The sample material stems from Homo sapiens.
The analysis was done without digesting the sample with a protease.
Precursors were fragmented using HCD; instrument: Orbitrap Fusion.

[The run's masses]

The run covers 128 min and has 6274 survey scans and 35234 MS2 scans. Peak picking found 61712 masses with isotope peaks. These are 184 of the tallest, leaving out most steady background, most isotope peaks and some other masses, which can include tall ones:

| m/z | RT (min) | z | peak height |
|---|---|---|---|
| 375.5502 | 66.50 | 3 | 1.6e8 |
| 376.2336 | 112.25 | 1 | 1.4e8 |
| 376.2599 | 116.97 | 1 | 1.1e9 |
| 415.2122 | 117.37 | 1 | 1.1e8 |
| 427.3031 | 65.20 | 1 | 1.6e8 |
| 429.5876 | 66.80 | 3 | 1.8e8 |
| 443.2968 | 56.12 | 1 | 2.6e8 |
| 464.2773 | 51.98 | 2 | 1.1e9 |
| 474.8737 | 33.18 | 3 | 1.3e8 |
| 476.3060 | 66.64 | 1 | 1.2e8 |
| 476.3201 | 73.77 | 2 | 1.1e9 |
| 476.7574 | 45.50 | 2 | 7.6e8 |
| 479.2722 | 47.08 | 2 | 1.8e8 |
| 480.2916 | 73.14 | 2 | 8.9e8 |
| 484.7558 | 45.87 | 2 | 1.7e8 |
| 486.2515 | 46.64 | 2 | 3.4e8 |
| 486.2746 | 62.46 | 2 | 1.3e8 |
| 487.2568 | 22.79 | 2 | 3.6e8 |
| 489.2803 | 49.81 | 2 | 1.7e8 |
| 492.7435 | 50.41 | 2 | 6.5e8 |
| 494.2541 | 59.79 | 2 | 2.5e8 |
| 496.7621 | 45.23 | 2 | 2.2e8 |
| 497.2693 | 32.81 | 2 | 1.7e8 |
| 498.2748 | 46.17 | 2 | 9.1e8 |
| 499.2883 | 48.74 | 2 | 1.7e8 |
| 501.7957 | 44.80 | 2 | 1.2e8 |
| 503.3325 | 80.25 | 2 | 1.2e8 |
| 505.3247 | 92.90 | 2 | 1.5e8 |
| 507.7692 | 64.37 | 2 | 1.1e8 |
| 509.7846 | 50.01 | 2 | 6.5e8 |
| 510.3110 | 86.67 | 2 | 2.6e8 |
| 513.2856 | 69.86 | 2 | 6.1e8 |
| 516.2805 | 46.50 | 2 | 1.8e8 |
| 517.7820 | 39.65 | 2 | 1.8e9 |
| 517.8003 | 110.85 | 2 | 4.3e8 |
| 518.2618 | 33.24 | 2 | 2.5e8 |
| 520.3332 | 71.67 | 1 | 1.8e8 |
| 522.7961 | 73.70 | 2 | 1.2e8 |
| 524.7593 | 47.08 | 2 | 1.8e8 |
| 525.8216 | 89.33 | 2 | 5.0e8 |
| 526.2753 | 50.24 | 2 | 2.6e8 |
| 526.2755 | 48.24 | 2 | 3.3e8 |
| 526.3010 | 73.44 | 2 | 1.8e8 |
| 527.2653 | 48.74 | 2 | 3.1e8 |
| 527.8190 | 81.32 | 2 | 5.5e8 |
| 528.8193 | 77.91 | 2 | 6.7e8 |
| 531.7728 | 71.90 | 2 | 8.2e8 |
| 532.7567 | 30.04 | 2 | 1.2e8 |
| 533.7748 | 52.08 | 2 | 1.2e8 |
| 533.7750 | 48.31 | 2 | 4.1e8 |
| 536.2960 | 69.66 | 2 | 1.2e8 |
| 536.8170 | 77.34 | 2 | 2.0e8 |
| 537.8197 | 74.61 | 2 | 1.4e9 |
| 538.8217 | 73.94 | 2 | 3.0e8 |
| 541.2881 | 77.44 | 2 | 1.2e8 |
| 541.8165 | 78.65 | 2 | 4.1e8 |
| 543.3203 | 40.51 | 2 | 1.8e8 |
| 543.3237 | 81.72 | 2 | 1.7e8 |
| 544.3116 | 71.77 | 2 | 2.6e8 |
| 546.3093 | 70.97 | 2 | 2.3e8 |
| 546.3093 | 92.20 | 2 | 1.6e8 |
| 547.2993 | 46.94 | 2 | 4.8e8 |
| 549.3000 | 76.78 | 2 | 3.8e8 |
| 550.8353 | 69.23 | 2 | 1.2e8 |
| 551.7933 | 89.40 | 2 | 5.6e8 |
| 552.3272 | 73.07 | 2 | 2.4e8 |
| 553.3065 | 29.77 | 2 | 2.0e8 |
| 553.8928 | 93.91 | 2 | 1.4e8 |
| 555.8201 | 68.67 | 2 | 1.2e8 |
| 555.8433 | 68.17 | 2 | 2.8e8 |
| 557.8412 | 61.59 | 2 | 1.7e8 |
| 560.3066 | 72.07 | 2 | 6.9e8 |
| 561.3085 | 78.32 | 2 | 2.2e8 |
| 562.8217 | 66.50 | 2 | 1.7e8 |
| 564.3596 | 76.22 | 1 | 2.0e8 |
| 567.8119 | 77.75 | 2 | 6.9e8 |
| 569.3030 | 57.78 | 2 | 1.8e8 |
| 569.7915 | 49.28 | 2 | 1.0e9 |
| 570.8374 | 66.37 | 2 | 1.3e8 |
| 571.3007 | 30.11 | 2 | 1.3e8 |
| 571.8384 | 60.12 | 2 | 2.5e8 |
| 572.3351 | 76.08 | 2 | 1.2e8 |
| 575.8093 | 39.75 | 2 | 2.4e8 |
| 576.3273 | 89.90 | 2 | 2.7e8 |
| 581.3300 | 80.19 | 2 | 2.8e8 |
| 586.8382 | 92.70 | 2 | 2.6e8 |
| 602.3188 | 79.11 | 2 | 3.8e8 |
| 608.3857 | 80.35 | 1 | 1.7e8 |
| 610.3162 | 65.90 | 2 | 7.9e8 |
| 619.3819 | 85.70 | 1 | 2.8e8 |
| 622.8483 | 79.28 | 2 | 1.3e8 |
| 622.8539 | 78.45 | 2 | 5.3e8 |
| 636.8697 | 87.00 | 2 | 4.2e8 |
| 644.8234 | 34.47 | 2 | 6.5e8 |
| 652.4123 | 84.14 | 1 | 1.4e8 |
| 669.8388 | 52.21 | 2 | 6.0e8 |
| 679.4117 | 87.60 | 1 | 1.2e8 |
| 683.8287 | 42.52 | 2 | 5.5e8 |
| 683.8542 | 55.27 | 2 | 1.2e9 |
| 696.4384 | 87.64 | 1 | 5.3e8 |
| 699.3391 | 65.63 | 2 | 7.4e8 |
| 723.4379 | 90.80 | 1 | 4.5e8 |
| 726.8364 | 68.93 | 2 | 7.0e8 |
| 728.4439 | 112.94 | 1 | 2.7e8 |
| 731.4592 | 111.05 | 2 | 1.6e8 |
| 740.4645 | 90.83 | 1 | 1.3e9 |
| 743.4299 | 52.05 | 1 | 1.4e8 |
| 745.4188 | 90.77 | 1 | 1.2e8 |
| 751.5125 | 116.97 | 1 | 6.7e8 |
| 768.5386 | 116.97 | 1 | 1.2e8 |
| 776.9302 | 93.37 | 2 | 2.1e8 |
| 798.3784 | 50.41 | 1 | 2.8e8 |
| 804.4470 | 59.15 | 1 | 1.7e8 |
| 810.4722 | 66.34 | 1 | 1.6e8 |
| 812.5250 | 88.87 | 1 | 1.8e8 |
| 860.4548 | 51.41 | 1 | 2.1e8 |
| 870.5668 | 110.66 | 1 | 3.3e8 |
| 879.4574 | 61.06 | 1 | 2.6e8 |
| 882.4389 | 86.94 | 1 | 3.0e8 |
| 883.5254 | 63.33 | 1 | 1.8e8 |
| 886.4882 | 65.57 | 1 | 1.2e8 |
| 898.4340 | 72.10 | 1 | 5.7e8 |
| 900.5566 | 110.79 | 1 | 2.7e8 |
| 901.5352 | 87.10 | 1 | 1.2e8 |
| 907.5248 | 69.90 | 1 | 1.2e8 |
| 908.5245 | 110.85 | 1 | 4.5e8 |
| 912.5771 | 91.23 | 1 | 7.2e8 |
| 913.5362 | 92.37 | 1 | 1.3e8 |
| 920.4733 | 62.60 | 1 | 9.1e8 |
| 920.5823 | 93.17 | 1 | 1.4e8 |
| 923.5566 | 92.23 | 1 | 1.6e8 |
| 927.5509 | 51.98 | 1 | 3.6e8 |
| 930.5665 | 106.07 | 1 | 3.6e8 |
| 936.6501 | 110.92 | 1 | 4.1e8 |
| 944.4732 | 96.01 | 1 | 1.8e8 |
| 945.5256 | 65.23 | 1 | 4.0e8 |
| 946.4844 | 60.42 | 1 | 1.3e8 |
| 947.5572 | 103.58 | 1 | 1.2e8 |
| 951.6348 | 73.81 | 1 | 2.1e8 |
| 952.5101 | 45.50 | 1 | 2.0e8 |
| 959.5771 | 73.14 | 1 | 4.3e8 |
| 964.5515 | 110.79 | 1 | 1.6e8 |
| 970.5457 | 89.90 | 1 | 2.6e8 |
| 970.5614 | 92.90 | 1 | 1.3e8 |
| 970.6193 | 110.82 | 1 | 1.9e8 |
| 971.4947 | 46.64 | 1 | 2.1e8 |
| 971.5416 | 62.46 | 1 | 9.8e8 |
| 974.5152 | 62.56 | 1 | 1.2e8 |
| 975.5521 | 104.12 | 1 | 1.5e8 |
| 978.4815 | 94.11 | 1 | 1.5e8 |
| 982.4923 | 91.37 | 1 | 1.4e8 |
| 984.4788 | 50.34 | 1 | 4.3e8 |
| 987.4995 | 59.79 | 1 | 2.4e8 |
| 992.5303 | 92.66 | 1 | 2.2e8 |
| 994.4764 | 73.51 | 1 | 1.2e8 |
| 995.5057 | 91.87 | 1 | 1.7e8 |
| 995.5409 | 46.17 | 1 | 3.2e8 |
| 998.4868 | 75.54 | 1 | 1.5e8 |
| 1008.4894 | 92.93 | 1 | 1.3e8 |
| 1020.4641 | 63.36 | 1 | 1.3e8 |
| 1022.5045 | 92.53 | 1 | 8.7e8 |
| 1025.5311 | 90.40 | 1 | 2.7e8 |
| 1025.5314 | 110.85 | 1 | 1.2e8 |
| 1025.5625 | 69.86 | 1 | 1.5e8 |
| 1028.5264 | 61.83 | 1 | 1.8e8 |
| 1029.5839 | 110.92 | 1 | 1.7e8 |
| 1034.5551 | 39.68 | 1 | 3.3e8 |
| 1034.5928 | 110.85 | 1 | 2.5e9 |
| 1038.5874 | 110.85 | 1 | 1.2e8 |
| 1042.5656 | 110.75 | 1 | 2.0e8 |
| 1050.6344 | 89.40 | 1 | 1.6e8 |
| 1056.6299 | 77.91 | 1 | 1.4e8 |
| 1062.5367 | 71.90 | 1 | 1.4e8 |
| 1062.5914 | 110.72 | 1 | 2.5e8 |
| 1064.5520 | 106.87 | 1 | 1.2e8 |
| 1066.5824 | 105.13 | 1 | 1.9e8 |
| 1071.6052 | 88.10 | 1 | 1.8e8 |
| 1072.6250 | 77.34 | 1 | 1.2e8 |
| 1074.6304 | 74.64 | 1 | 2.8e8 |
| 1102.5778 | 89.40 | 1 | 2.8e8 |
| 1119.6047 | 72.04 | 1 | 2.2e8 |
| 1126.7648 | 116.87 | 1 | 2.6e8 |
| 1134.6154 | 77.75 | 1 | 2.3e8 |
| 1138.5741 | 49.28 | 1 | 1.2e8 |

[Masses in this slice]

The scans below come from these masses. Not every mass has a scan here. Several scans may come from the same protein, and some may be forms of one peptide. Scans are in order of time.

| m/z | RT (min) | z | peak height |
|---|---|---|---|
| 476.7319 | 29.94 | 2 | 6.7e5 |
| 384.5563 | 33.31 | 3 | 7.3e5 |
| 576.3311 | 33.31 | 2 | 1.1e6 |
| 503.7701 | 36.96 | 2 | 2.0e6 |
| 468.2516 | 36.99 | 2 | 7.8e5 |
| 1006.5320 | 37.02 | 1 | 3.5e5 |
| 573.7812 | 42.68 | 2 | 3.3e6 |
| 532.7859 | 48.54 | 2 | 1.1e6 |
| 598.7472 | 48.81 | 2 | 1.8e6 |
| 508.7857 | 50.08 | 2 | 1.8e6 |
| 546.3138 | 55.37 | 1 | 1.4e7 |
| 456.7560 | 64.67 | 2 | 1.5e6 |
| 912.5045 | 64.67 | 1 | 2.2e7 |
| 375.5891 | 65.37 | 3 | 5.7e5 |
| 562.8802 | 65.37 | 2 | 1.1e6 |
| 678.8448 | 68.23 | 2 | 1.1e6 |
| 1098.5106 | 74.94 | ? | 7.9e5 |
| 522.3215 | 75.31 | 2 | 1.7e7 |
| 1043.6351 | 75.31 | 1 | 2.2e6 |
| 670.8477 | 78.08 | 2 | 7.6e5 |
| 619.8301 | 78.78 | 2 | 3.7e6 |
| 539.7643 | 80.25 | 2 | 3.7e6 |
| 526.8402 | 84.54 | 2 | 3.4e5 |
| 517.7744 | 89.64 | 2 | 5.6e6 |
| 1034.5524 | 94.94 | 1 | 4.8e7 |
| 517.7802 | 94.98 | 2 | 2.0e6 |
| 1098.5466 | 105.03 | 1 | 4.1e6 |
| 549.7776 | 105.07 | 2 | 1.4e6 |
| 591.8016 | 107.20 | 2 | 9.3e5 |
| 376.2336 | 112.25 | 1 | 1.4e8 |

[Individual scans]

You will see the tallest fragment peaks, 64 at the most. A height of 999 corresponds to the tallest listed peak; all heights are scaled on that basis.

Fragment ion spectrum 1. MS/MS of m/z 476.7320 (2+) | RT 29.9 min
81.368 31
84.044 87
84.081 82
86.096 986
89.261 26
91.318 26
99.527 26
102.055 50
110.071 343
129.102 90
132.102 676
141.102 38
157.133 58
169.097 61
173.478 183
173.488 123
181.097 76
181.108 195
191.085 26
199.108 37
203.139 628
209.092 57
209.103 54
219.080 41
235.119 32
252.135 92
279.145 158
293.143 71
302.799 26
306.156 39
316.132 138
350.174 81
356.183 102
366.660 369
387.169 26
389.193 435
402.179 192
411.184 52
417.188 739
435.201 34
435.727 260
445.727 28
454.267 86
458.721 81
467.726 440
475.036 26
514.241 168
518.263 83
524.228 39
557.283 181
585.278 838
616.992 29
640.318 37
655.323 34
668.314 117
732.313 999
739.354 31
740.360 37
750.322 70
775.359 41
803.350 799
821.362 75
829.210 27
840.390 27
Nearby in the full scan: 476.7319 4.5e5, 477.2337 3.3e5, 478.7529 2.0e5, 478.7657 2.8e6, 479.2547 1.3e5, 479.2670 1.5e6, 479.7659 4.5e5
Peak assignments:
132.102  y1
203.139  y2
350.174  y3
518.263  y5
655.323  y6
435.201  b4
750.322  b7
821.362  b8
411.184  b8^2
454.267  y5-CH4SO
209.092  b2-H2O
417.188  b4-H2O
514.241  b5-H2O
585.278  b6-H2O
293.143  b6-H2O^2
732.313  b7-H2O
366.660  b7-H2O^2
803.350  b8-H2O
402.179  b8-H2O^2
102.055  a1
199.108  a2
467.726  precursor-H2O^2
141.102  internal PA-CO
169.097  internal PA
181.108  internal AH-CO
191.085  internal AM(ox)-CO
209.103  internal AH
219.080  internal AM(ox)
235.119  internal HP
306.156  internal PAH
316.132  internal PAM(ox)
387.169  internal PAM(ox)A
84.044  Imm-E-H2O
86.096  Imm-L/I
110.071  Imm-H
Possible peptides: {"EPAHPAM(ox)AL": "99%"}

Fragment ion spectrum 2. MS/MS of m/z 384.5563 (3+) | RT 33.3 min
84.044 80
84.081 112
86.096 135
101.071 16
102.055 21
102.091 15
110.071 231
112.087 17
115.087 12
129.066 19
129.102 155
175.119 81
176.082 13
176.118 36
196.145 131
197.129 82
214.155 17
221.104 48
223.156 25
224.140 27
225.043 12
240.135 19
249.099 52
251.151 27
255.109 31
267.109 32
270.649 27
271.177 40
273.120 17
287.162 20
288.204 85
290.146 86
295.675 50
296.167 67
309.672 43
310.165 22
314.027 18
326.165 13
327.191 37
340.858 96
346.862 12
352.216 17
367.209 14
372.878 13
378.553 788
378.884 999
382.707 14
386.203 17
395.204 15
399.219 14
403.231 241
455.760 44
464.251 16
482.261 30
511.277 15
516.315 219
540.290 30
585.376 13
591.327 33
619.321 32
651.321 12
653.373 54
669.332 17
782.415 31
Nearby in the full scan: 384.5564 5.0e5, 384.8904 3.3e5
Peak assignments:
288.204  y2
403.231  y3
516.315  y4
653.373  y5
327.191  y5^2
782.415  y6
455.760  y7^2
271.177  y2-NH3
386.203  y3-NH3
382.707  y6-H2O^2
224.140  b2-H2O
482.261  b4-NH3
619.321  b5-NH3
309.672  b5-H2O^2
310.165  b5-NH3^2
101.071  a1
214.155  a2
378.553  precursor-H2O^3
378.884  precursor-NH3^3
223.156  internal HL-CO
249.099  internal EH-H2O
251.151  internal HL
267.109  internal EH
395.204  internal KEH
84.044  Imm-E-H2O
84.081  Imm-K-NH3
86.096  Imm-L/I
102.055  Imm-E
110.071  Imm-H
112.087  Imm-R-NH3
Possible peptides: {"QLKEHLDRL": "99%"}

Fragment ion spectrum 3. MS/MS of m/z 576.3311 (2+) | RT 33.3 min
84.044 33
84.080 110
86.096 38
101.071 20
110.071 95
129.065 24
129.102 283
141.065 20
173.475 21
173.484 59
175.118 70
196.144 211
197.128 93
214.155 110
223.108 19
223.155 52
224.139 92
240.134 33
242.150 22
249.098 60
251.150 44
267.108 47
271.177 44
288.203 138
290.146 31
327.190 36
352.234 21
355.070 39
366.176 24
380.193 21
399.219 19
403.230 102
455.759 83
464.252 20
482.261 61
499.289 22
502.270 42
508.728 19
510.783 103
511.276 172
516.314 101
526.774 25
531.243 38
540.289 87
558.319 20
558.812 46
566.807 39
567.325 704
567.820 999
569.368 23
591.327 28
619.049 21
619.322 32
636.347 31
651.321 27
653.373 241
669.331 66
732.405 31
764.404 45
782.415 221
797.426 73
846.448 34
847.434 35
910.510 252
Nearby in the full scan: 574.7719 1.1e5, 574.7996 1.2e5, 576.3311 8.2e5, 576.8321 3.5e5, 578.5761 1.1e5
Same neutral mass as scan 2, in a different charge state and at about the same time. Recurring here: scan 2's y2, y3, y4, y5, y5^2, y6 and y7^2.
Peak assignments:
288.203  y2
403.230  y3
516.314  y4
653.373  y5
327.190  y5^2
782.415  y6
910.510  y7
455.759  y7^2
242.150  b2
499.289  b4
636.347  b5
510.783  b8^2
271.177  y2-NH3
764.404  y6-H2O
224.139  b2-H2O
352.234  b3-H2O
482.261  b4-NH3
619.322  b5-NH3
732.405  b6-NH3
846.448  b7-H2O
847.434  b7-NH3
502.270  b8-NH3^2
101.071  a1
214.155  a2
567.325  precursor-H2O^2
567.820  precursor-NH3^2
223.155  internal HL-CO
249.098  internal EH-H2O
251.150  internal HL
267.108  internal EH
366.176  internal HLD
380.193  internal EHL
84.044  Imm-E-H2O
84.080  Imm-K-NH3
86.096  Imm-L/I
110.071  Imm-H
Possible peptides: {"QLKEHLDRL": "99%"}

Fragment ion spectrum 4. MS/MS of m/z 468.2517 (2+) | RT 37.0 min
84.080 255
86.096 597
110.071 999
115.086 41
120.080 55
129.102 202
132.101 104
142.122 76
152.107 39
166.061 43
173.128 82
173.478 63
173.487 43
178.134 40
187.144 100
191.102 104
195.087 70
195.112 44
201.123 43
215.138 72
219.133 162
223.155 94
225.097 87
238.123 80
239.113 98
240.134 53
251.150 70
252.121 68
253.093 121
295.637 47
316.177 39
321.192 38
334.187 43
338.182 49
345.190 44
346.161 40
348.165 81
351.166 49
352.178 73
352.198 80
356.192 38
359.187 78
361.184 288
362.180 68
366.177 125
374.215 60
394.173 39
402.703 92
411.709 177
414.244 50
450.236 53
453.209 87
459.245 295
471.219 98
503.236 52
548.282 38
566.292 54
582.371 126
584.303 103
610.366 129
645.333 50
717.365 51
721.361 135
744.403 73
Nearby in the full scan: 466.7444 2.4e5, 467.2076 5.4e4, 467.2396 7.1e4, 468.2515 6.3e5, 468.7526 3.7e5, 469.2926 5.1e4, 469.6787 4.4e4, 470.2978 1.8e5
Peak assignments:
132.101  y1
219.133  y2
356.192  y3
471.219  y4
584.303  y5
721.361  y6
361.184  y6^2
411.709  y7^2
215.138  b2
352.198  b3
717.365  b6
359.187  b6^2
402.703  b7^2
201.123  y2-H2O
338.182  y3-H2O
453.209  y4-H2O
566.292  y5-H2O
352.178  y6-H2O^2
334.187  b3-H2O
187.144  a2
459.245  precursor-H2O^2
223.155  internal HI-CO
225.097  internal HS
239.113  internal TH
251.150  internal HI
253.093  internal DH
366.177  internal HID
503.236  internal HIDH
86.096  Imm-L/I
110.071  Imm-H
Possible peptides: {"LTHIDHSL": "99%"}

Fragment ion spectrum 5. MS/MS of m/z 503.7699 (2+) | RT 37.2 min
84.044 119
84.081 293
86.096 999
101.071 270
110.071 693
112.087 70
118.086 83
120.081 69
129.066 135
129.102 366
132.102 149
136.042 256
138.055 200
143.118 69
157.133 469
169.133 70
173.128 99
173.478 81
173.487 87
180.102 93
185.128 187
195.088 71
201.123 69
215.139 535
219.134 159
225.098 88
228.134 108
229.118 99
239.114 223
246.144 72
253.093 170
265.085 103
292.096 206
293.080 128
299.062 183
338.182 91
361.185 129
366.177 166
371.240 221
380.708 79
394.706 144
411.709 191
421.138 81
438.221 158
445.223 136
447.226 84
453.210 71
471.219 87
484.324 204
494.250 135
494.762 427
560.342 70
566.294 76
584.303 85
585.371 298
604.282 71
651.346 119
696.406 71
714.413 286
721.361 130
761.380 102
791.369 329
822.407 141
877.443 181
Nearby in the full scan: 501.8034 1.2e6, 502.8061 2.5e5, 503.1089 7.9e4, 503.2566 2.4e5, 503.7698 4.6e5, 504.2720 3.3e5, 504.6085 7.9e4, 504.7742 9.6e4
Relative to scan 4, the neutral mass is about 71.04 Da heavier. The peaks in common include that scan's y1, y2, y4, y5, y6, y6^2 and y7^2. Moved by the same mass, divided by the ion's charge: that scan's b6^2 to 394.706 (b7^2 here), b7^2 to 438.221 (b8^2 here).
Peak assignments:
132.102  y1
219.134  y2
471.219  y4
584.303  y5
721.361  y6
361.185  y6^2
822.407  y7
411.709  y7^2
185.128  b2
651.346  b6
394.706  b7^2
438.221  b8^2
201.123  y2-H2O
338.182  y3-H2O
453.210  y4-H2O
566.294  y5-H2O
157.133  a2
494.762  precursor-H2O^2
366.177  internal HID
86.096  Imm-L/I
110.071  Imm-H
Possible peptides: {"ALTHIDHSL": "99%"}

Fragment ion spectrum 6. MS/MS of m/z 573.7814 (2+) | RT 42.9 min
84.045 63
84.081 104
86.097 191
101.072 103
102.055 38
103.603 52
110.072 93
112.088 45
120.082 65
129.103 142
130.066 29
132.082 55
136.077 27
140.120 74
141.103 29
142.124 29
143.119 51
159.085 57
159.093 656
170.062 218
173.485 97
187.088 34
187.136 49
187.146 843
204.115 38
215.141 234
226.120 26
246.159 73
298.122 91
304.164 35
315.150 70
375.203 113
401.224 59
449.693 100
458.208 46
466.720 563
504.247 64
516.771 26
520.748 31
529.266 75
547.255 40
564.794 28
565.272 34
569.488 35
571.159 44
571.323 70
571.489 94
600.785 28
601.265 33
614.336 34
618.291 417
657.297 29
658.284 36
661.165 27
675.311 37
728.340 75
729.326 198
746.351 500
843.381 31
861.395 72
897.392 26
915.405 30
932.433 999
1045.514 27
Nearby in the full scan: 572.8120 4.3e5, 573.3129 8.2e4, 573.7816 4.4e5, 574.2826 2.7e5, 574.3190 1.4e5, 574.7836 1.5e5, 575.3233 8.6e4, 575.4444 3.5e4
Peak assignments:
246.159  y2
375.203  y3
504.247  y4
618.291  y5
746.351  y6
932.433  y7
466.720  y7^2
1045.514  y8
215.141  b2
401.224  b3
529.266  b8^2
601.265  y5-NH3
728.340  y6-H2O
729.326  y6-NH3
915.405  y7-NH3
458.208  y7-NH3^2
520.748  b8-NH3^2
187.146  a2
565.272  precursor-NH3^2
315.150  internal WQ
84.045  Imm-E-H2O
86.097  Imm-L/I
101.072  Imm-Q
102.055  Imm-E
112.088  Imm-R-NH3
159.093  Imm-W
Possible peptides: {"TLWQNEERA": "99%"}

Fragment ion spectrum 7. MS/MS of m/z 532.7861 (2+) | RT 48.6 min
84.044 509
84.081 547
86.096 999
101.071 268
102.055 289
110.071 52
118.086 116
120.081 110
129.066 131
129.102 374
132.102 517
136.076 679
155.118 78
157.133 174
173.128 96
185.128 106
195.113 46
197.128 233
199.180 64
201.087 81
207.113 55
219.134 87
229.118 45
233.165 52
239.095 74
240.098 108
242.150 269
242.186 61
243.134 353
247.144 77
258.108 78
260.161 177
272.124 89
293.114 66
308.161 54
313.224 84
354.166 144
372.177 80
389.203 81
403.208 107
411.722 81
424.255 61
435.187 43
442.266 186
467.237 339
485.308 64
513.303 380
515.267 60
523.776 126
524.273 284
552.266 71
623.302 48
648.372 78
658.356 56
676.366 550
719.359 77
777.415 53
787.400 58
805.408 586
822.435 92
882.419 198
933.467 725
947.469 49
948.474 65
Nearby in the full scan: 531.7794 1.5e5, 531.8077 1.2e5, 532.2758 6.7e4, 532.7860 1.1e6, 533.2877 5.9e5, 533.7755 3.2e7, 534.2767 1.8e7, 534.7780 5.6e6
Peak assignments:
132.102  y1
260.161  y2
389.203  y3
552.266  y4
623.302  y5
242.186  b2
313.224  b3
442.266  b4
513.303  b5
676.366  b6
805.408  b7
403.208  b7^2
933.467  b8
467.237  b8^2
242.150  y2-H2O
243.134  y2-NH3
372.177  y3-NH3
424.255  b4-H2O
658.356  b6-H2O
787.400  b7-H2O
485.308  a5
648.372  a6
777.415  a7
523.776  precursor-H2O^2
524.273  precursor-NH3^2
157.133  internal LA-CO
185.128  internal LA
201.087  internal AE
240.098  internal EQ-H2O
258.108  internal EQ
272.124  internal AEA
293.114  internal YE
435.187  internal AEAY
84.044  Imm-E-H2O
84.081  Imm-K-NH3
86.096  Imm-L/I
101.071  Imm-Q
102.055  Imm-E
136.076  Imm-Y
Possible peptides: {"KLAEAYEQI": "99%"}

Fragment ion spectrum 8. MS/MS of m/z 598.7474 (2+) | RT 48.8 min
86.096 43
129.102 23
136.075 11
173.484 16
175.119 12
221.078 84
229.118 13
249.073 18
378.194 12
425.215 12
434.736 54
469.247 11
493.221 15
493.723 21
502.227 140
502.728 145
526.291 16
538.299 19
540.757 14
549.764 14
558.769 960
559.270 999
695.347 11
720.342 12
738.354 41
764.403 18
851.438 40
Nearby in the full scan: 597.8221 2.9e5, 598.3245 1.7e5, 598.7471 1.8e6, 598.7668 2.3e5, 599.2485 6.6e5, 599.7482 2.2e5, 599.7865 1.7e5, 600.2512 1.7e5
Peak assignments: nothing assigned
Possible peptides: unknown

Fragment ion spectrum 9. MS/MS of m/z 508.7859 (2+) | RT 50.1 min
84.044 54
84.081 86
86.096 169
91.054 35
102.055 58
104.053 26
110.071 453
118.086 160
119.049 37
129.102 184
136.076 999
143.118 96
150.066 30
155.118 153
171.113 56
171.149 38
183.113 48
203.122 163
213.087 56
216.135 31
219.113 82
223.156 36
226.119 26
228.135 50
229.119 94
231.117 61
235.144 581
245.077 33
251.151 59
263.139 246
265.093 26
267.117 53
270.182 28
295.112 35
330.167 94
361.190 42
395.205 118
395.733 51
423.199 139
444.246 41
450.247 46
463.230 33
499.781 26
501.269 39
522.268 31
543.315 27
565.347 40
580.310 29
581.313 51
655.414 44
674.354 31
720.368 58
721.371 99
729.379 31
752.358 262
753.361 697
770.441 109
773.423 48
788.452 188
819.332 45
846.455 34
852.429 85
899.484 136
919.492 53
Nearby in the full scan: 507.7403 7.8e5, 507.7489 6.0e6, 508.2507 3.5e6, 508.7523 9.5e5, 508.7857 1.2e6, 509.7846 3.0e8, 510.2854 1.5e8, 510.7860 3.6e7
Peak assignments:
118.086  y1
846.455  y8
171.113  b2
270.182  b3
655.414  b7
770.441  b8
899.484  b9
450.247  b9^2
229.119  y2-H2O
729.379  y7-H2O
143.118  a2
499.781  precursor-H2O^2
84.044  Imm-E-H2O
84.081  Imm-K-NH3
86.096  Imm-L/I
102.055  Imm-E
Possible peptides: {"GLVKGSIDEV": "90%"}
Probable second peptide in the scan: VMDSKIVQV, charge 2, m/z 509.78; its peaks: b2 231.117, b6 674.354, b7 773.423, y7 788.452, y8 919.492

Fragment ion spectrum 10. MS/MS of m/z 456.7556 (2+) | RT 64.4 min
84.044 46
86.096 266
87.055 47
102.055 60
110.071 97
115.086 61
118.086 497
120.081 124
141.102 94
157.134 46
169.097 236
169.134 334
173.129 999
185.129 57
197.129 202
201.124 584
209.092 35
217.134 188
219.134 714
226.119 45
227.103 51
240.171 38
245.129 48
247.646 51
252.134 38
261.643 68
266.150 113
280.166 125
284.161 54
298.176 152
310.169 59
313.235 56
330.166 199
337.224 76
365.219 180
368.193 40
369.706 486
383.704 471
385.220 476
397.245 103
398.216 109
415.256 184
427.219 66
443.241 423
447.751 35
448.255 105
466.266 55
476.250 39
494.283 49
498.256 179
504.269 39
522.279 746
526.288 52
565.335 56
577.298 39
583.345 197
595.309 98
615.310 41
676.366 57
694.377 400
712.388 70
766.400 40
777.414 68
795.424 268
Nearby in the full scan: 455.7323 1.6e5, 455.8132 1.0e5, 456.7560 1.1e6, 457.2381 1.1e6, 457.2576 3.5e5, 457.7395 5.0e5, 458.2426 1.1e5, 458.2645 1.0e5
Peak assignments:
118.086  y1
219.134  y2
415.256  y4
583.345  y6
712.388  y7
201.124  b2
330.166  b3
427.219  b4
498.256  b5
595.309  b6
694.377  b7
795.424  b8
397.245  y4-H2O
565.335  y6-H2O
577.298  b6-H2O
676.366  b7-H2O
777.414  b8-H2O
173.129  a2
447.751  precursor-H2O^2
141.102  internal PA-CO
169.097  internal PA
169.134  internal PV-CO
197.129  internal PV
209.092  internal EP-H2O
227.103  internal EP
266.150  internal PAP
280.166  internal PVT-H2O
298.176  internal PVT
365.219  internal PAPV
466.266  internal PAPVT
84.044  Imm-E-H2O
86.096  Imm-L/I
102.055  Imm-E
Possible peptides: {"SLEPAPVTV": "99%"}

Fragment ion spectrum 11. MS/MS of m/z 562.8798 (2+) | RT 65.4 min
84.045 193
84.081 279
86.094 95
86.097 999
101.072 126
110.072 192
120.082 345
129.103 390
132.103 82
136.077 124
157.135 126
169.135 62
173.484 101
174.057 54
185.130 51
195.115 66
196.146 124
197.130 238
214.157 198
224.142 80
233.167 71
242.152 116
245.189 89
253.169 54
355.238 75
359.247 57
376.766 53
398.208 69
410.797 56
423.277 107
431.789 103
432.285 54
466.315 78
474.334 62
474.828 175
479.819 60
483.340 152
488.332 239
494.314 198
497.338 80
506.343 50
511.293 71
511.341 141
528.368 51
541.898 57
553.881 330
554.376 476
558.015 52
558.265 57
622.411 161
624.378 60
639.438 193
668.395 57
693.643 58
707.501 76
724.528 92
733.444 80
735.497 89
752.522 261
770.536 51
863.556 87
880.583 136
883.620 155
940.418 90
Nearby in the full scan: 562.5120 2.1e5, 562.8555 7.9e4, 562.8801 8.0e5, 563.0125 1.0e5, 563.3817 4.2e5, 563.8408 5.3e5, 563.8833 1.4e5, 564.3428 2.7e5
Peak assignments:
132.103  y1
245.189  y2
770.536  y6
883.620  y7
242.152  b2
355.238  b3
511.341  b4
639.438  b5
752.522  b6
376.766  b6^2
880.583  b7
497.338  b8^2
224.142  b2-H2O
494.314  b4-NH3
622.411  b5-NH3
735.497  b6-NH3
863.556  b7-NH3
431.789  b7-H2O^2
432.285  b7-NH3^2
488.332  b8-H2O^2
101.072  a1
214.157  a2
724.528  a6
553.881  precursor-H2O^2
554.376  precursor-NH3^2
84.045  Imm-Q-NH3
84.081  Imm-K-NH3
86.097  Imm-L/I
Possible peptides: {"QLLRKIQLL": "99%"}

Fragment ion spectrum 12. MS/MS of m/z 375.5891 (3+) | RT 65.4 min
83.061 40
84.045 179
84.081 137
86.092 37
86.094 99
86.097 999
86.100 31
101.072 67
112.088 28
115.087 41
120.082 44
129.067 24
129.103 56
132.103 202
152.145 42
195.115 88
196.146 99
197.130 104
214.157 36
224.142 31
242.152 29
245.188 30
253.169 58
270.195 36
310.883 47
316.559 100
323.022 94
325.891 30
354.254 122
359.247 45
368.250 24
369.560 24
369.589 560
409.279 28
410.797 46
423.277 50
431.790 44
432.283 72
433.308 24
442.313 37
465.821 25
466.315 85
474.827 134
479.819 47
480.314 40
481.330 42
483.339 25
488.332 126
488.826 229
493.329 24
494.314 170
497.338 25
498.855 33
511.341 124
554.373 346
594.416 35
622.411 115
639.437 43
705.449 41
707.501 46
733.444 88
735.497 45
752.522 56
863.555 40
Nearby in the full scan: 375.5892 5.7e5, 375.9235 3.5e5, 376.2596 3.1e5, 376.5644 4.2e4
The same neutral mass as scan 11, at another charge and at about the same time. Shared peaks include that scan's b2, b4, b5, b6, b8^2, y1 and y2.
Peak assignments:
132.103  y1
245.188  y2
442.313  y7^2
498.855  y8^2
242.152  b2
511.341  b4
639.437  b5
752.522  b6
497.338  b8^2
224.142  b2-H2O
493.329  b4-H2O
494.314  b4-NH3
622.411  b5-NH3
735.497  b6-NH3
368.250  b6-NH3^2
863.555  b7-NH3
431.790  b7-H2O^2
432.283  b7-NH3^2
488.332  b8-H2O^2
488.826  b8-NH3^2
101.072  a1
214.157  a2
369.589  precursor-H2O^3
270.195  internal LR
84.045  Imm-Q-NH3
84.081  Imm-K-NH3
86.097  Imm-L/I
112.088  Imm-R-NH3
Possible peptides: {"QLLRKIQLL": "99%"}

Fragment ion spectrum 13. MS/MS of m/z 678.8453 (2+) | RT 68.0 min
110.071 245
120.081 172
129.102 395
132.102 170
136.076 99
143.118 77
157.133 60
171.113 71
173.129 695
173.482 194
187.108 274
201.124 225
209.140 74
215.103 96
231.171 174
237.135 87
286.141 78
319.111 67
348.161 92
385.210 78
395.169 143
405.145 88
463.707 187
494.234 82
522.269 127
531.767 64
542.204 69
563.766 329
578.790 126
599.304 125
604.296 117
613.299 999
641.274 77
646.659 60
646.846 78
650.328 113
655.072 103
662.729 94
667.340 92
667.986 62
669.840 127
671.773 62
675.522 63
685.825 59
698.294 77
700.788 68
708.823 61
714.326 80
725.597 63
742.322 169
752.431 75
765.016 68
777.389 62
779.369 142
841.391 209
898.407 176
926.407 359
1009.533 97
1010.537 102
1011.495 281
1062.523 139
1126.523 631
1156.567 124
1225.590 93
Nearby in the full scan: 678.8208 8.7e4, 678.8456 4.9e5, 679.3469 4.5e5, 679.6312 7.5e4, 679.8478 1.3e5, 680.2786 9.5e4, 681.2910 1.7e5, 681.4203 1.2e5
Peak assignments:
132.102  y1
231.171  y2
752.431  y7
1009.533  y9
1156.567  y10
578.790  y10^2
201.124  b2
348.161  b3
742.322  b6
841.391  b7
898.407  b8
1011.495  b9
1126.523  b10
563.766  b10^2
1225.590  b11
613.299  b11^2
777.389  b7-CH4SO
1062.523  b10-CH4SO
604.296  b11-H2O^2
173.129  a2
714.326  a6
646.846  precursor-CH4SO^2
669.840  precursor-H2O^2
143.118  internal GI-CO
171.113  internal GI
187.108  internal DV-CO
209.140  internal HV-CO
215.103  internal DV
237.135  internal HV
286.141  internal GID
385.210  internal VGID
395.169  internal EQH
405.145  internal M(ox)EQ
494.234  internal EQHV
542.204  internal M(ox)EQH
110.071  Imm-H
1010.537  y9 isotope
Possible peptides: {"SLM(ox)EQHVGIDVL": "99%"}

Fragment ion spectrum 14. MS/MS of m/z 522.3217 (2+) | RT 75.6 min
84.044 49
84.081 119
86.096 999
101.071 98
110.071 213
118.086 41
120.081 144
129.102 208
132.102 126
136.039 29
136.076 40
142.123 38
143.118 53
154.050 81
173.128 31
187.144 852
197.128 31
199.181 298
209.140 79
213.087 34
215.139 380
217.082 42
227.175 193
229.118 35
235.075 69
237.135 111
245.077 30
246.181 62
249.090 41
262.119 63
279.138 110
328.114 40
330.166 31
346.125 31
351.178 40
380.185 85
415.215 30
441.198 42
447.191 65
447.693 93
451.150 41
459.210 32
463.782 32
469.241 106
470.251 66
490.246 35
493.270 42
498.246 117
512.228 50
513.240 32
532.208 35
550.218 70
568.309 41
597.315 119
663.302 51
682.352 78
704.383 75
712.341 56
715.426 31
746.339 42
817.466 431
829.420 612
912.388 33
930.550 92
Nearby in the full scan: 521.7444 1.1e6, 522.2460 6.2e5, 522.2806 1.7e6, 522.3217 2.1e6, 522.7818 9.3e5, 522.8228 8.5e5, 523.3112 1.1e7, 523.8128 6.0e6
Peak assignments:
118.086  y1
246.181  y2
704.383  y6
817.466  y7
930.550  y8
227.175  b2
463.782  b8^2
199.181  a2
328.114  internal DET-H2O
346.125  internal DET
459.210  internal LDET
84.044  Imm-E-H2O
84.081  Imm-K-NH3
86.096  Imm-L/I
Possible peptides: {"ILLDETLKV": "98%"}
Probable second peptide in the scan: TLFNVHVDV, charge 2, m/z 522.28; its peaks: b2 215.139, y4 469.241, y5 568.309, y6 682.352, y7 829.420

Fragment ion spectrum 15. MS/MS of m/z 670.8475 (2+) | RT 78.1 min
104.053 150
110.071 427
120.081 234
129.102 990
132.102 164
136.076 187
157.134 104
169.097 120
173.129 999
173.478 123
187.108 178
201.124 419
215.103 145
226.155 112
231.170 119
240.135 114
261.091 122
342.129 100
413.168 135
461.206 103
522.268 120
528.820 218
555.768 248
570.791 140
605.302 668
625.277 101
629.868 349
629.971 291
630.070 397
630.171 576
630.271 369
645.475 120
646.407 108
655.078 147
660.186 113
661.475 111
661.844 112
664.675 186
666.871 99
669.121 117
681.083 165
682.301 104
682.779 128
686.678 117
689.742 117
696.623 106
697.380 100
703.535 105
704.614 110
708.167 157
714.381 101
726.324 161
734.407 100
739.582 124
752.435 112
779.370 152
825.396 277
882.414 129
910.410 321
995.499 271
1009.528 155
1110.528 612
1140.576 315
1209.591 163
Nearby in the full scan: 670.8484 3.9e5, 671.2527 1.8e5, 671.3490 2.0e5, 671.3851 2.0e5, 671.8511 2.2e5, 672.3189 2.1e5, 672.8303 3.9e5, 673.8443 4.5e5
Against scan 13, this peptide measures about 16.00 Da lighter. Shared peaks include that scan's b2, y1, y2, y7 and y9. Shifted by that mass: scan 13's b6 to 726.324, b7 to 825.396, b8 to 882.414, b9 to 995.499, b10 to 1110.528.
Peak assignments:
132.102  y1
231.170  y2
752.435  y7
1009.528  y9
1140.576  y10
570.791  y10^2
201.124  b2
461.206  b4
726.324  b6
825.396  b7
882.414  b8
995.499  b9
1110.528  b10
555.768  b10^2
1209.591  b11
605.302  b11^2
173.129  a2
661.844  precursor-H2O^2
187.108  internal DV-CO
215.103  internal DV
261.091  internal ME
104.053  Imm-M
110.071  Imm-H
Possible peptides: {"SLMEQHVGIDVL": "99%"}

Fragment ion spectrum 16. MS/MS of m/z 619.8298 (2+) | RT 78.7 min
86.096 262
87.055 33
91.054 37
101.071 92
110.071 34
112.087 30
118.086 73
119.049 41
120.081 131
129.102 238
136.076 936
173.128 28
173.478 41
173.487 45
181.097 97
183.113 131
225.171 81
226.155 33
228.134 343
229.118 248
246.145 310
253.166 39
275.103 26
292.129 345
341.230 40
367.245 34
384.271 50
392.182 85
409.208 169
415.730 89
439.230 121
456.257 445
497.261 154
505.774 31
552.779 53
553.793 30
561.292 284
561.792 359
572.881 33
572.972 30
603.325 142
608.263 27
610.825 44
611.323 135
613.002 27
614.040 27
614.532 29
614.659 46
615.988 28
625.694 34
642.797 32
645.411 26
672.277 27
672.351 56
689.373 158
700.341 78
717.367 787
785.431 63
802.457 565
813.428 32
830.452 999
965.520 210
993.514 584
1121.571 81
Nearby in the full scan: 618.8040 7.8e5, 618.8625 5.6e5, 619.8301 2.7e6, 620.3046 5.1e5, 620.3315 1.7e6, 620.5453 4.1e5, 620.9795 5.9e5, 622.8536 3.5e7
Peak assignments:
118.086  y1
246.145  y2
409.208  y3
341.230  b3
456.257  b4
603.325  b5
717.367  b6
830.452  b7
415.730  b7^2
993.514  b8
497.261  b8^2
1121.571  b9
561.292  b9^2
228.134  y2-H2O
229.118  y2-NH3
392.182  y3-NH3
253.166  b2-NH3
439.230  b4-NH3
700.341  b6-NH3
813.428  b7-NH3
552.779  b9-NH3^2
689.373  a6
802.457  a7
965.520  a8
610.825  precursor-H2O^2
611.323  precursor-NH3^2
292.129  internal YQ
86.096  Imm-L/I
87.055  Imm-N
101.071  Imm-Q
112.087  Imm-R-NH3
120.081  Imm-F
136.076  Imm-Y
561.792  b9^2 isotope
Possible peptides: {"RLADFNIYQV": "99%"}

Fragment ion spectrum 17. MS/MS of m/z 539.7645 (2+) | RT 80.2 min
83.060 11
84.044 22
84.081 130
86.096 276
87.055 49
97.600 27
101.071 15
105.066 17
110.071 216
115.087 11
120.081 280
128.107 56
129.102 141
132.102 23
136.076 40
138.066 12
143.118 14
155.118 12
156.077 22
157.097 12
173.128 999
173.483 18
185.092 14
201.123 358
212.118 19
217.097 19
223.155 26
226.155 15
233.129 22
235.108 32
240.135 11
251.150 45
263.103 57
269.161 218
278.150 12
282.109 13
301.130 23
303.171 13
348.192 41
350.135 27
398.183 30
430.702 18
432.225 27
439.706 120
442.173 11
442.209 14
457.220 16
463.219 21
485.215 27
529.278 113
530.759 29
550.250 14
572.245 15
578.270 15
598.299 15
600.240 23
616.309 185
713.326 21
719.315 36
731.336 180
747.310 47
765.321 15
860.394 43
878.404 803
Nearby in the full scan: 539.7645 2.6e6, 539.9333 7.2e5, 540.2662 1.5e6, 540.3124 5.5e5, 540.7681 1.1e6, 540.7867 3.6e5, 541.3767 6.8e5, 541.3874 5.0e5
Peak assignments:
132.102  y1
269.161  y2
432.225  y3
529.278  y4
616.309  y5
731.336  y6
878.404  y7
439.706  y7^2
201.123  b2
348.192  b3
463.219  b4
550.250  b5
251.150  y2-H2O
598.299  y5-H2O
713.326  y6-H2O
860.394  y7-H2O
430.702  y7-H2O^2
173.128  a2
530.759  precursor-H2O^2
157.097  internal SP-CO
185.092  internal SP
235.108  internal FD-CO
263.103  internal FD
301.130  internal YH
350.135  internal FDS
398.183  internal PYH
485.215  internal SPYH
86.096  Imm-L/I
110.071  Imm-H
120.081  Imm-F
136.076  Imm-Y
Possible peptides: {"SIFDSPYHL": "99%"}

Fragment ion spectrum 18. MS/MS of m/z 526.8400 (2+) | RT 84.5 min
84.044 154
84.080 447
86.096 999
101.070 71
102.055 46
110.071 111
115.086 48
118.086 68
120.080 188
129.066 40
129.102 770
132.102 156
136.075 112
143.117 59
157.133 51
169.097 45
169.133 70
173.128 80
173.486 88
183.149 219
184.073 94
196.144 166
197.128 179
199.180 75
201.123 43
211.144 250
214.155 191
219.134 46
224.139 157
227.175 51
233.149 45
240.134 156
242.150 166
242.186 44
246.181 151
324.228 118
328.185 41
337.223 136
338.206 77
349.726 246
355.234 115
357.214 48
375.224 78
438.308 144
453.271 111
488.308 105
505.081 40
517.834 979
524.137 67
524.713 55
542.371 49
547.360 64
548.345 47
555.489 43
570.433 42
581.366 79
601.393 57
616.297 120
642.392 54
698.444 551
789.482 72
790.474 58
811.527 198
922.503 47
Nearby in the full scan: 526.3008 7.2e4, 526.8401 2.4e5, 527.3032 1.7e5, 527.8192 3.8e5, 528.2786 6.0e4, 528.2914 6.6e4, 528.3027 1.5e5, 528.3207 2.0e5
Peak assignments:
118.086  y1
246.181  y2
375.224  y3
488.308  y4
601.393  y5
698.444  y6
349.726  y6^2
811.527  y7
242.150  b2
355.234  b3
357.214  y3-H2O
224.139  b2-H2O
337.223  b3-H2O
338.206  b3-NH3
547.360  b5-H2O
548.345  b5-NH3
789.482  b7-H2O
790.474  b7-NH3
101.070  a1
214.155  a2
517.834  precursor-H2O^2
183.149  internal LP-CO
199.180  internal LL-CO
211.144  internal LP
227.175  internal LL
324.228  internal LLP
453.271  internal PLLE
581.366  internal PLLEK
84.044  Imm-E-H2O
84.080  Imm-K-NH3
86.096  Imm-L/I
102.055  Imm-E
Possible peptides: {"QLLPLLEKV": "99%"}

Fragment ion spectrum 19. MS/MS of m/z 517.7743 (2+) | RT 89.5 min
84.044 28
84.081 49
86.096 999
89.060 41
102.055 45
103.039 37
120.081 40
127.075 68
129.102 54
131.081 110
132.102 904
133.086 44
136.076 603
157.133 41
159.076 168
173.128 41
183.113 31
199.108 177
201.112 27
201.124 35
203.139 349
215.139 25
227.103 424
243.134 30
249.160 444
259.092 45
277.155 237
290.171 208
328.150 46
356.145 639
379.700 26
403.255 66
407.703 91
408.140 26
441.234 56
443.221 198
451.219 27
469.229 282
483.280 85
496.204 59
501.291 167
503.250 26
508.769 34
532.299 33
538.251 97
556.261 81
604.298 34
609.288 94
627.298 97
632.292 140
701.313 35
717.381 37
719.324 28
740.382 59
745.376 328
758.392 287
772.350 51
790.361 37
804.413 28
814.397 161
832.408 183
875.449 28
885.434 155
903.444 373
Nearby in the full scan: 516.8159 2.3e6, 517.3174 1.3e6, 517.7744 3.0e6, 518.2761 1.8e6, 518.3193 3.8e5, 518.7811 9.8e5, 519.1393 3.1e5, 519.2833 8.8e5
Peak assignments:
132.102  y1
203.139  y2
290.171  y3
403.255  y4
532.299  y5
758.392  y7
277.155  b2
503.250  b4
632.292  b5
745.376  b6
832.408  b7
903.444  b8
740.382  y7-H2O
814.397  b7-H2O
885.434  b8-H2O
249.160  a2
604.298  a5
717.381  a6
804.413  a7
875.449  a8
508.769  precursor-H2O^2
131.081  internal SA-CO
159.076  internal SA
173.128  internal LS-CO
183.113  internal LS-H2O
199.108  internal PE-CO
201.124  internal LS
215.139  internal EL-CO
227.103  internal PE
243.134  internal EL
259.092  internal EE
356.145  internal PEE
469.229  internal LPEE
556.261  internal PEELS
627.298  internal PEELSA
84.044  Imm-E-H2O
86.096  Imm-L/I
102.055  Imm-E
136.076  Imm-Y
Possible peptides: {"YLPEELSAL": "99%"}

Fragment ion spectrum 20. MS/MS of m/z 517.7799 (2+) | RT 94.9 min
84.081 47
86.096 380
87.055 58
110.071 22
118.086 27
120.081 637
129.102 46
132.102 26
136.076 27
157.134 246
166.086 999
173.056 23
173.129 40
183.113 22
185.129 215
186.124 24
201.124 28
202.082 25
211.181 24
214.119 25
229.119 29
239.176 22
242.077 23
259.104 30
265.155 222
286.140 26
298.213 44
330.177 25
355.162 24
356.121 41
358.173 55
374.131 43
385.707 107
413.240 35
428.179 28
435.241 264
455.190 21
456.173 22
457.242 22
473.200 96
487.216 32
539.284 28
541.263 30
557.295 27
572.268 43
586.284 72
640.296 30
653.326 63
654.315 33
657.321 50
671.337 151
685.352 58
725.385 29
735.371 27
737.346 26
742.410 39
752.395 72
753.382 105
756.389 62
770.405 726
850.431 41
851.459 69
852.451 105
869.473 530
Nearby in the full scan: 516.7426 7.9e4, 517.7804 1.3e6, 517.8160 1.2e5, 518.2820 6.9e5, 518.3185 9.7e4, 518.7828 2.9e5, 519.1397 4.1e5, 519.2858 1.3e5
Peak assignments:
166.086  y1
265.155  y2
737.346  y7
850.431  y8
185.129  b2
298.213  b3
413.240  b4
557.295  b6
671.337  b7
770.405  b8
869.473  b9
539.284  b6-H2O
653.326  b7-H2O
654.315  b7-NH3
752.395  b8-H2O
753.382  b8-NH3
851.459  b9-H2O
852.451  b9-NH3
157.134  a2
742.410  a8
173.056  internal DG
186.124  internal NV-CO
201.124  internal LD-CO
202.082  internal SN
214.119  internal NV
229.119  internal LD
259.104  internal GSN
286.140  internal LDG
358.173  internal GSNV
374.131  internal DGSN
86.096  Imm-L/I
87.055  Imm-N
120.081  Imm-F
Possible peptides: {"ALLDGSNVVF": "99%"}

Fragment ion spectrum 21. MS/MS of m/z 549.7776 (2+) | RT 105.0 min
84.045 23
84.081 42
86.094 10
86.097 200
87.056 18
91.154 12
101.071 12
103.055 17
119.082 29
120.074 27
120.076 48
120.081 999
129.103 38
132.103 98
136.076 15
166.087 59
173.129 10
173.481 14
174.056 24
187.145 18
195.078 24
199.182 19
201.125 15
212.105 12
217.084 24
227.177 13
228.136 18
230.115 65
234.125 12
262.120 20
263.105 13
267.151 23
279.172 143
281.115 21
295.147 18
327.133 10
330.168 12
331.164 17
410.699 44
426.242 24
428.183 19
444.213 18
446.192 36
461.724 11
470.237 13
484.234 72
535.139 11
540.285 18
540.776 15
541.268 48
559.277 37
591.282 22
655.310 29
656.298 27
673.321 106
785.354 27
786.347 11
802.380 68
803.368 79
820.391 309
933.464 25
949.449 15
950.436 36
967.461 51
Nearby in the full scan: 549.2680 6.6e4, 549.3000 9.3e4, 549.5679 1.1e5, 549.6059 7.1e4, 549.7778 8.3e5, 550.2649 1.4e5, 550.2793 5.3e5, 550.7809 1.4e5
Peak assignments:
132.103  y1
279.172  y2
426.242  y3
540.285  y4
230.115  b2
331.164  b3
446.192  b4
559.277  b5
673.321  b6
820.391  b7
967.461  b8
212.105  b2-H2O
428.183  b4-H2O
655.310  b6-H2O
656.298  b6-NH3
802.380  b7-H2O
803.368  b7-NH3
949.449  b8-H2O
950.436  b8-NH3
540.776  precursor-H2O^2
541.268  precursor-NH3^2
217.084  internal TD
228.136  internal LN
234.125  internal NF-CO
262.120  internal NF
267.151  internal FF-CO
295.147  internal FF
330.168  internal TDL
444.213  internal TDLN
84.045  Imm-Q-NH3
86.097  Imm-L/I
87.056  Imm-N
101.071  Imm-Q
120.081  Imm-F
Possible peptides: {"TQTDLNFFL": "99%"}

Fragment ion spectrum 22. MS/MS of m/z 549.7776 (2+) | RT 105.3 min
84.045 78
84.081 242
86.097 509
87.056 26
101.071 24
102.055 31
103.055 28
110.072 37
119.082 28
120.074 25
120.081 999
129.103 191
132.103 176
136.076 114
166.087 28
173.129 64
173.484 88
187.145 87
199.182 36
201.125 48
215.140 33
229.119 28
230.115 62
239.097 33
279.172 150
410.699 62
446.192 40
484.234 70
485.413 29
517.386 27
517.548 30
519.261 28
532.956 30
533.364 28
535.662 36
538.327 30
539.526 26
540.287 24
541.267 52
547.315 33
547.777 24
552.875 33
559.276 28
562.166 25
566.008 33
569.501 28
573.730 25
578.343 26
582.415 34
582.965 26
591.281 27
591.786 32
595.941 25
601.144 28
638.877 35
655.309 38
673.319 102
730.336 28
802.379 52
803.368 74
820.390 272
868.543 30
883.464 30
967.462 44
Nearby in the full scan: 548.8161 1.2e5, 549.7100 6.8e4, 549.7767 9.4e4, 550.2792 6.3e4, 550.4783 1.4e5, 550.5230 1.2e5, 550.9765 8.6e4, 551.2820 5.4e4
Same precursor as scan 21 and at about the same time. Shared peaks include scan 21's b4, b5, b6, b7, b8, y1, y2 and y4.
Peak assignments:
132.103  y1
279.172  y2
540.287  y4
230.115  b2
446.192  b4
559.276  b5
673.319  b6
820.390  b7
967.462  b8
655.309  b6-H2O
802.379  b7-H2O
803.368  b7-NH3
541.267  precursor-NH3^2
201.125  internal DL-CO
229.119  internal DL
84.045  Imm-Q-NH3
86.097  Imm-L/I
87.056  Imm-N
101.071  Imm-Q
120.081  Imm-F
Possible peptides: {"TQTDLNFFL": "99%"}

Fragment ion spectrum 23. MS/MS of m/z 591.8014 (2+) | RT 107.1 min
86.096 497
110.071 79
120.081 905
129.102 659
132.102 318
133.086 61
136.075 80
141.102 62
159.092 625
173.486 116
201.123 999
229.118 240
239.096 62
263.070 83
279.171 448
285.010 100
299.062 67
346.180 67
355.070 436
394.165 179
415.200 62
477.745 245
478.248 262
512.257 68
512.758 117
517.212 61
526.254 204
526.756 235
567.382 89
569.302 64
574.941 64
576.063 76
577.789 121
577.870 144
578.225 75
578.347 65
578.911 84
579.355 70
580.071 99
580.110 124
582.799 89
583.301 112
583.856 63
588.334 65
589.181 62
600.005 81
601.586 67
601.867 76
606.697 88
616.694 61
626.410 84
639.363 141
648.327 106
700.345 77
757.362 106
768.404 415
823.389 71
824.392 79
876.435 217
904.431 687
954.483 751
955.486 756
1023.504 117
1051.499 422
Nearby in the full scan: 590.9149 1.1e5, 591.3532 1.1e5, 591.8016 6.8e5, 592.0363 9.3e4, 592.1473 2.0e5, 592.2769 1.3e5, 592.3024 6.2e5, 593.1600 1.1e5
Peak assignments:
132.102  y1
279.171  y2
639.363  y5
768.404  y6
954.483  y7
477.745  y7^2
229.118  b2
415.200  b3
700.345  b5
757.362  b6
904.431  b7
1051.499  b8
526.254  b8^2
201.123  a2
876.435  a7
1023.504  a8
582.799  precursor-H2O^2
86.096  Imm-L/I
120.081  Imm-F
159.092  Imm-W
478.248  y7^2 isotope
526.756  b8^2 isotope
583.301  precursor-H2O^2 isotope
955.486  y7 isotope
Possible peptides: {"DLWERGFFL": "99%"}

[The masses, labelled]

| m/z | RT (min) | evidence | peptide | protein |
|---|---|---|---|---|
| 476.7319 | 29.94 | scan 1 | EPAHPAM(ox)AL | CHD3 |
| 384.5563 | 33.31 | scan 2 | QLKEHLDRL | NIBAN1 |
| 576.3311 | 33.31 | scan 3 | QLKEHLDRL | NIBAN1 |
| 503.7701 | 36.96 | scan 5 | ALTHIDHSL | MARS1 |
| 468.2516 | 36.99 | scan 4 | LTHIDHSL | MARS1 |
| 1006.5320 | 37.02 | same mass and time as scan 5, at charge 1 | ALTHIDHSL | MARS1 |
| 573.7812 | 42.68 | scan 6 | TLWQNEERA | CHD3 (or a close relative) |
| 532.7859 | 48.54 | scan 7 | KLAEAYEQI | ATP11A |
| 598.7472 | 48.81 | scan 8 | unknown | - |
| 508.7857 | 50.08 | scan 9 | GLVKGSIDEV | PSMD13 |
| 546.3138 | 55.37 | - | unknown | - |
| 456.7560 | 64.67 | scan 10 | SLEPAPVTV | BLTP3B |
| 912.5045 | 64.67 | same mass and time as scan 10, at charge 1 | SLEPAPVTV | BLTP3B |
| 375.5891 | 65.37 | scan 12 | QLLRKIQLL | PSMD13 |
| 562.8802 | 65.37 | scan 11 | QLLRKIQLL | PSMD13 |
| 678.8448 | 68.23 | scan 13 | SLM(ox)EQHVGIDVL | ATP11A |
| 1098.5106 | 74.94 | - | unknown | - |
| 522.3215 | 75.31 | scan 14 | ILLDETLKV | NIBAN1 |
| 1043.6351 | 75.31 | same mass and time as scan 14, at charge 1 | ILLDETLKV | NIBAN1 |
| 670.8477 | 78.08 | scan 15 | SLMEQHVGIDVL | ATP11A |
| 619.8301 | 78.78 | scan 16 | RLADFNIYQV | BLTP3B |
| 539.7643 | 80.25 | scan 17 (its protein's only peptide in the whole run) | SIFDSPYHL | THAP6 (rests on one peptide) |
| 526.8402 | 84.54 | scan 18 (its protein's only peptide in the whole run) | QLLPLLEKV | TANGO6 (rests on one peptide) |
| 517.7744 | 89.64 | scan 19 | YLPEELSAL | MARS1 |
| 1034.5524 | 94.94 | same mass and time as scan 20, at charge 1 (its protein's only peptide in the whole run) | ALLDGSNVVF | PFDN6 (rests on one peptide) |
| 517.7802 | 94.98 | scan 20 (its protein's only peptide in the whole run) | ALLDGSNVVF | PFDN6 (rests on one peptide) |
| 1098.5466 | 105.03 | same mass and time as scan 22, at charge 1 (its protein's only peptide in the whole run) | TQTDLNFFL | ATMIN (rests on one peptide) |
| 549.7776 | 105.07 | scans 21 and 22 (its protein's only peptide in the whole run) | TQTDLNFFL | ATMIN (rests on one peptide) |
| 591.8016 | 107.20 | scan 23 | DLWERGFFL | TSEN34 |
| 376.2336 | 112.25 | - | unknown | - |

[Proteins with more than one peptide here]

- Scans 1 and 6: 2 peptides of Chromodomain-helicase-DNA-binding protein 3 (CHD3, Q12873). These scans cover residues 1721-1729 and 1821-1829 of its 2000 residues. 1 of the peptides could also come from a close relative.
- Scans 2, 3 and 14: 2 peptides of Protein Niban 1 (NIBAN1, Q9BZQ8). These scans cover residues 388-396 and 548-556 of its 928 residues.
- Scans 4, 5 and 19: 3 peptides of Methionine--tRNA ligase, cytoplasmic (MARS1, P56192). These scans cover residues 120-128 and 161-169 of its 900 residues.
- Scans 7, 13 and 15: 2 peptides of Phospholipid-transporting ATPase IH (ATP11A, P98196). These scans cover residues 641-649 and 933-944 of its 1134 residues.
- Scans 9, 11 and 12: 2 peptides of 26S proteasome non-ATPase regulatory subunit 13 (PSMD13, Q9UNM6). These scans cover residues 267-275 and 318-327 of its 376 residues.
- Scans 10 and 16: 2 peptides of Bridge-like lipid transfer protein family member 3B (BLTP3B, A0JNW5). These scans cover residues 461-470 and 1334-1342 of its 1464 residues.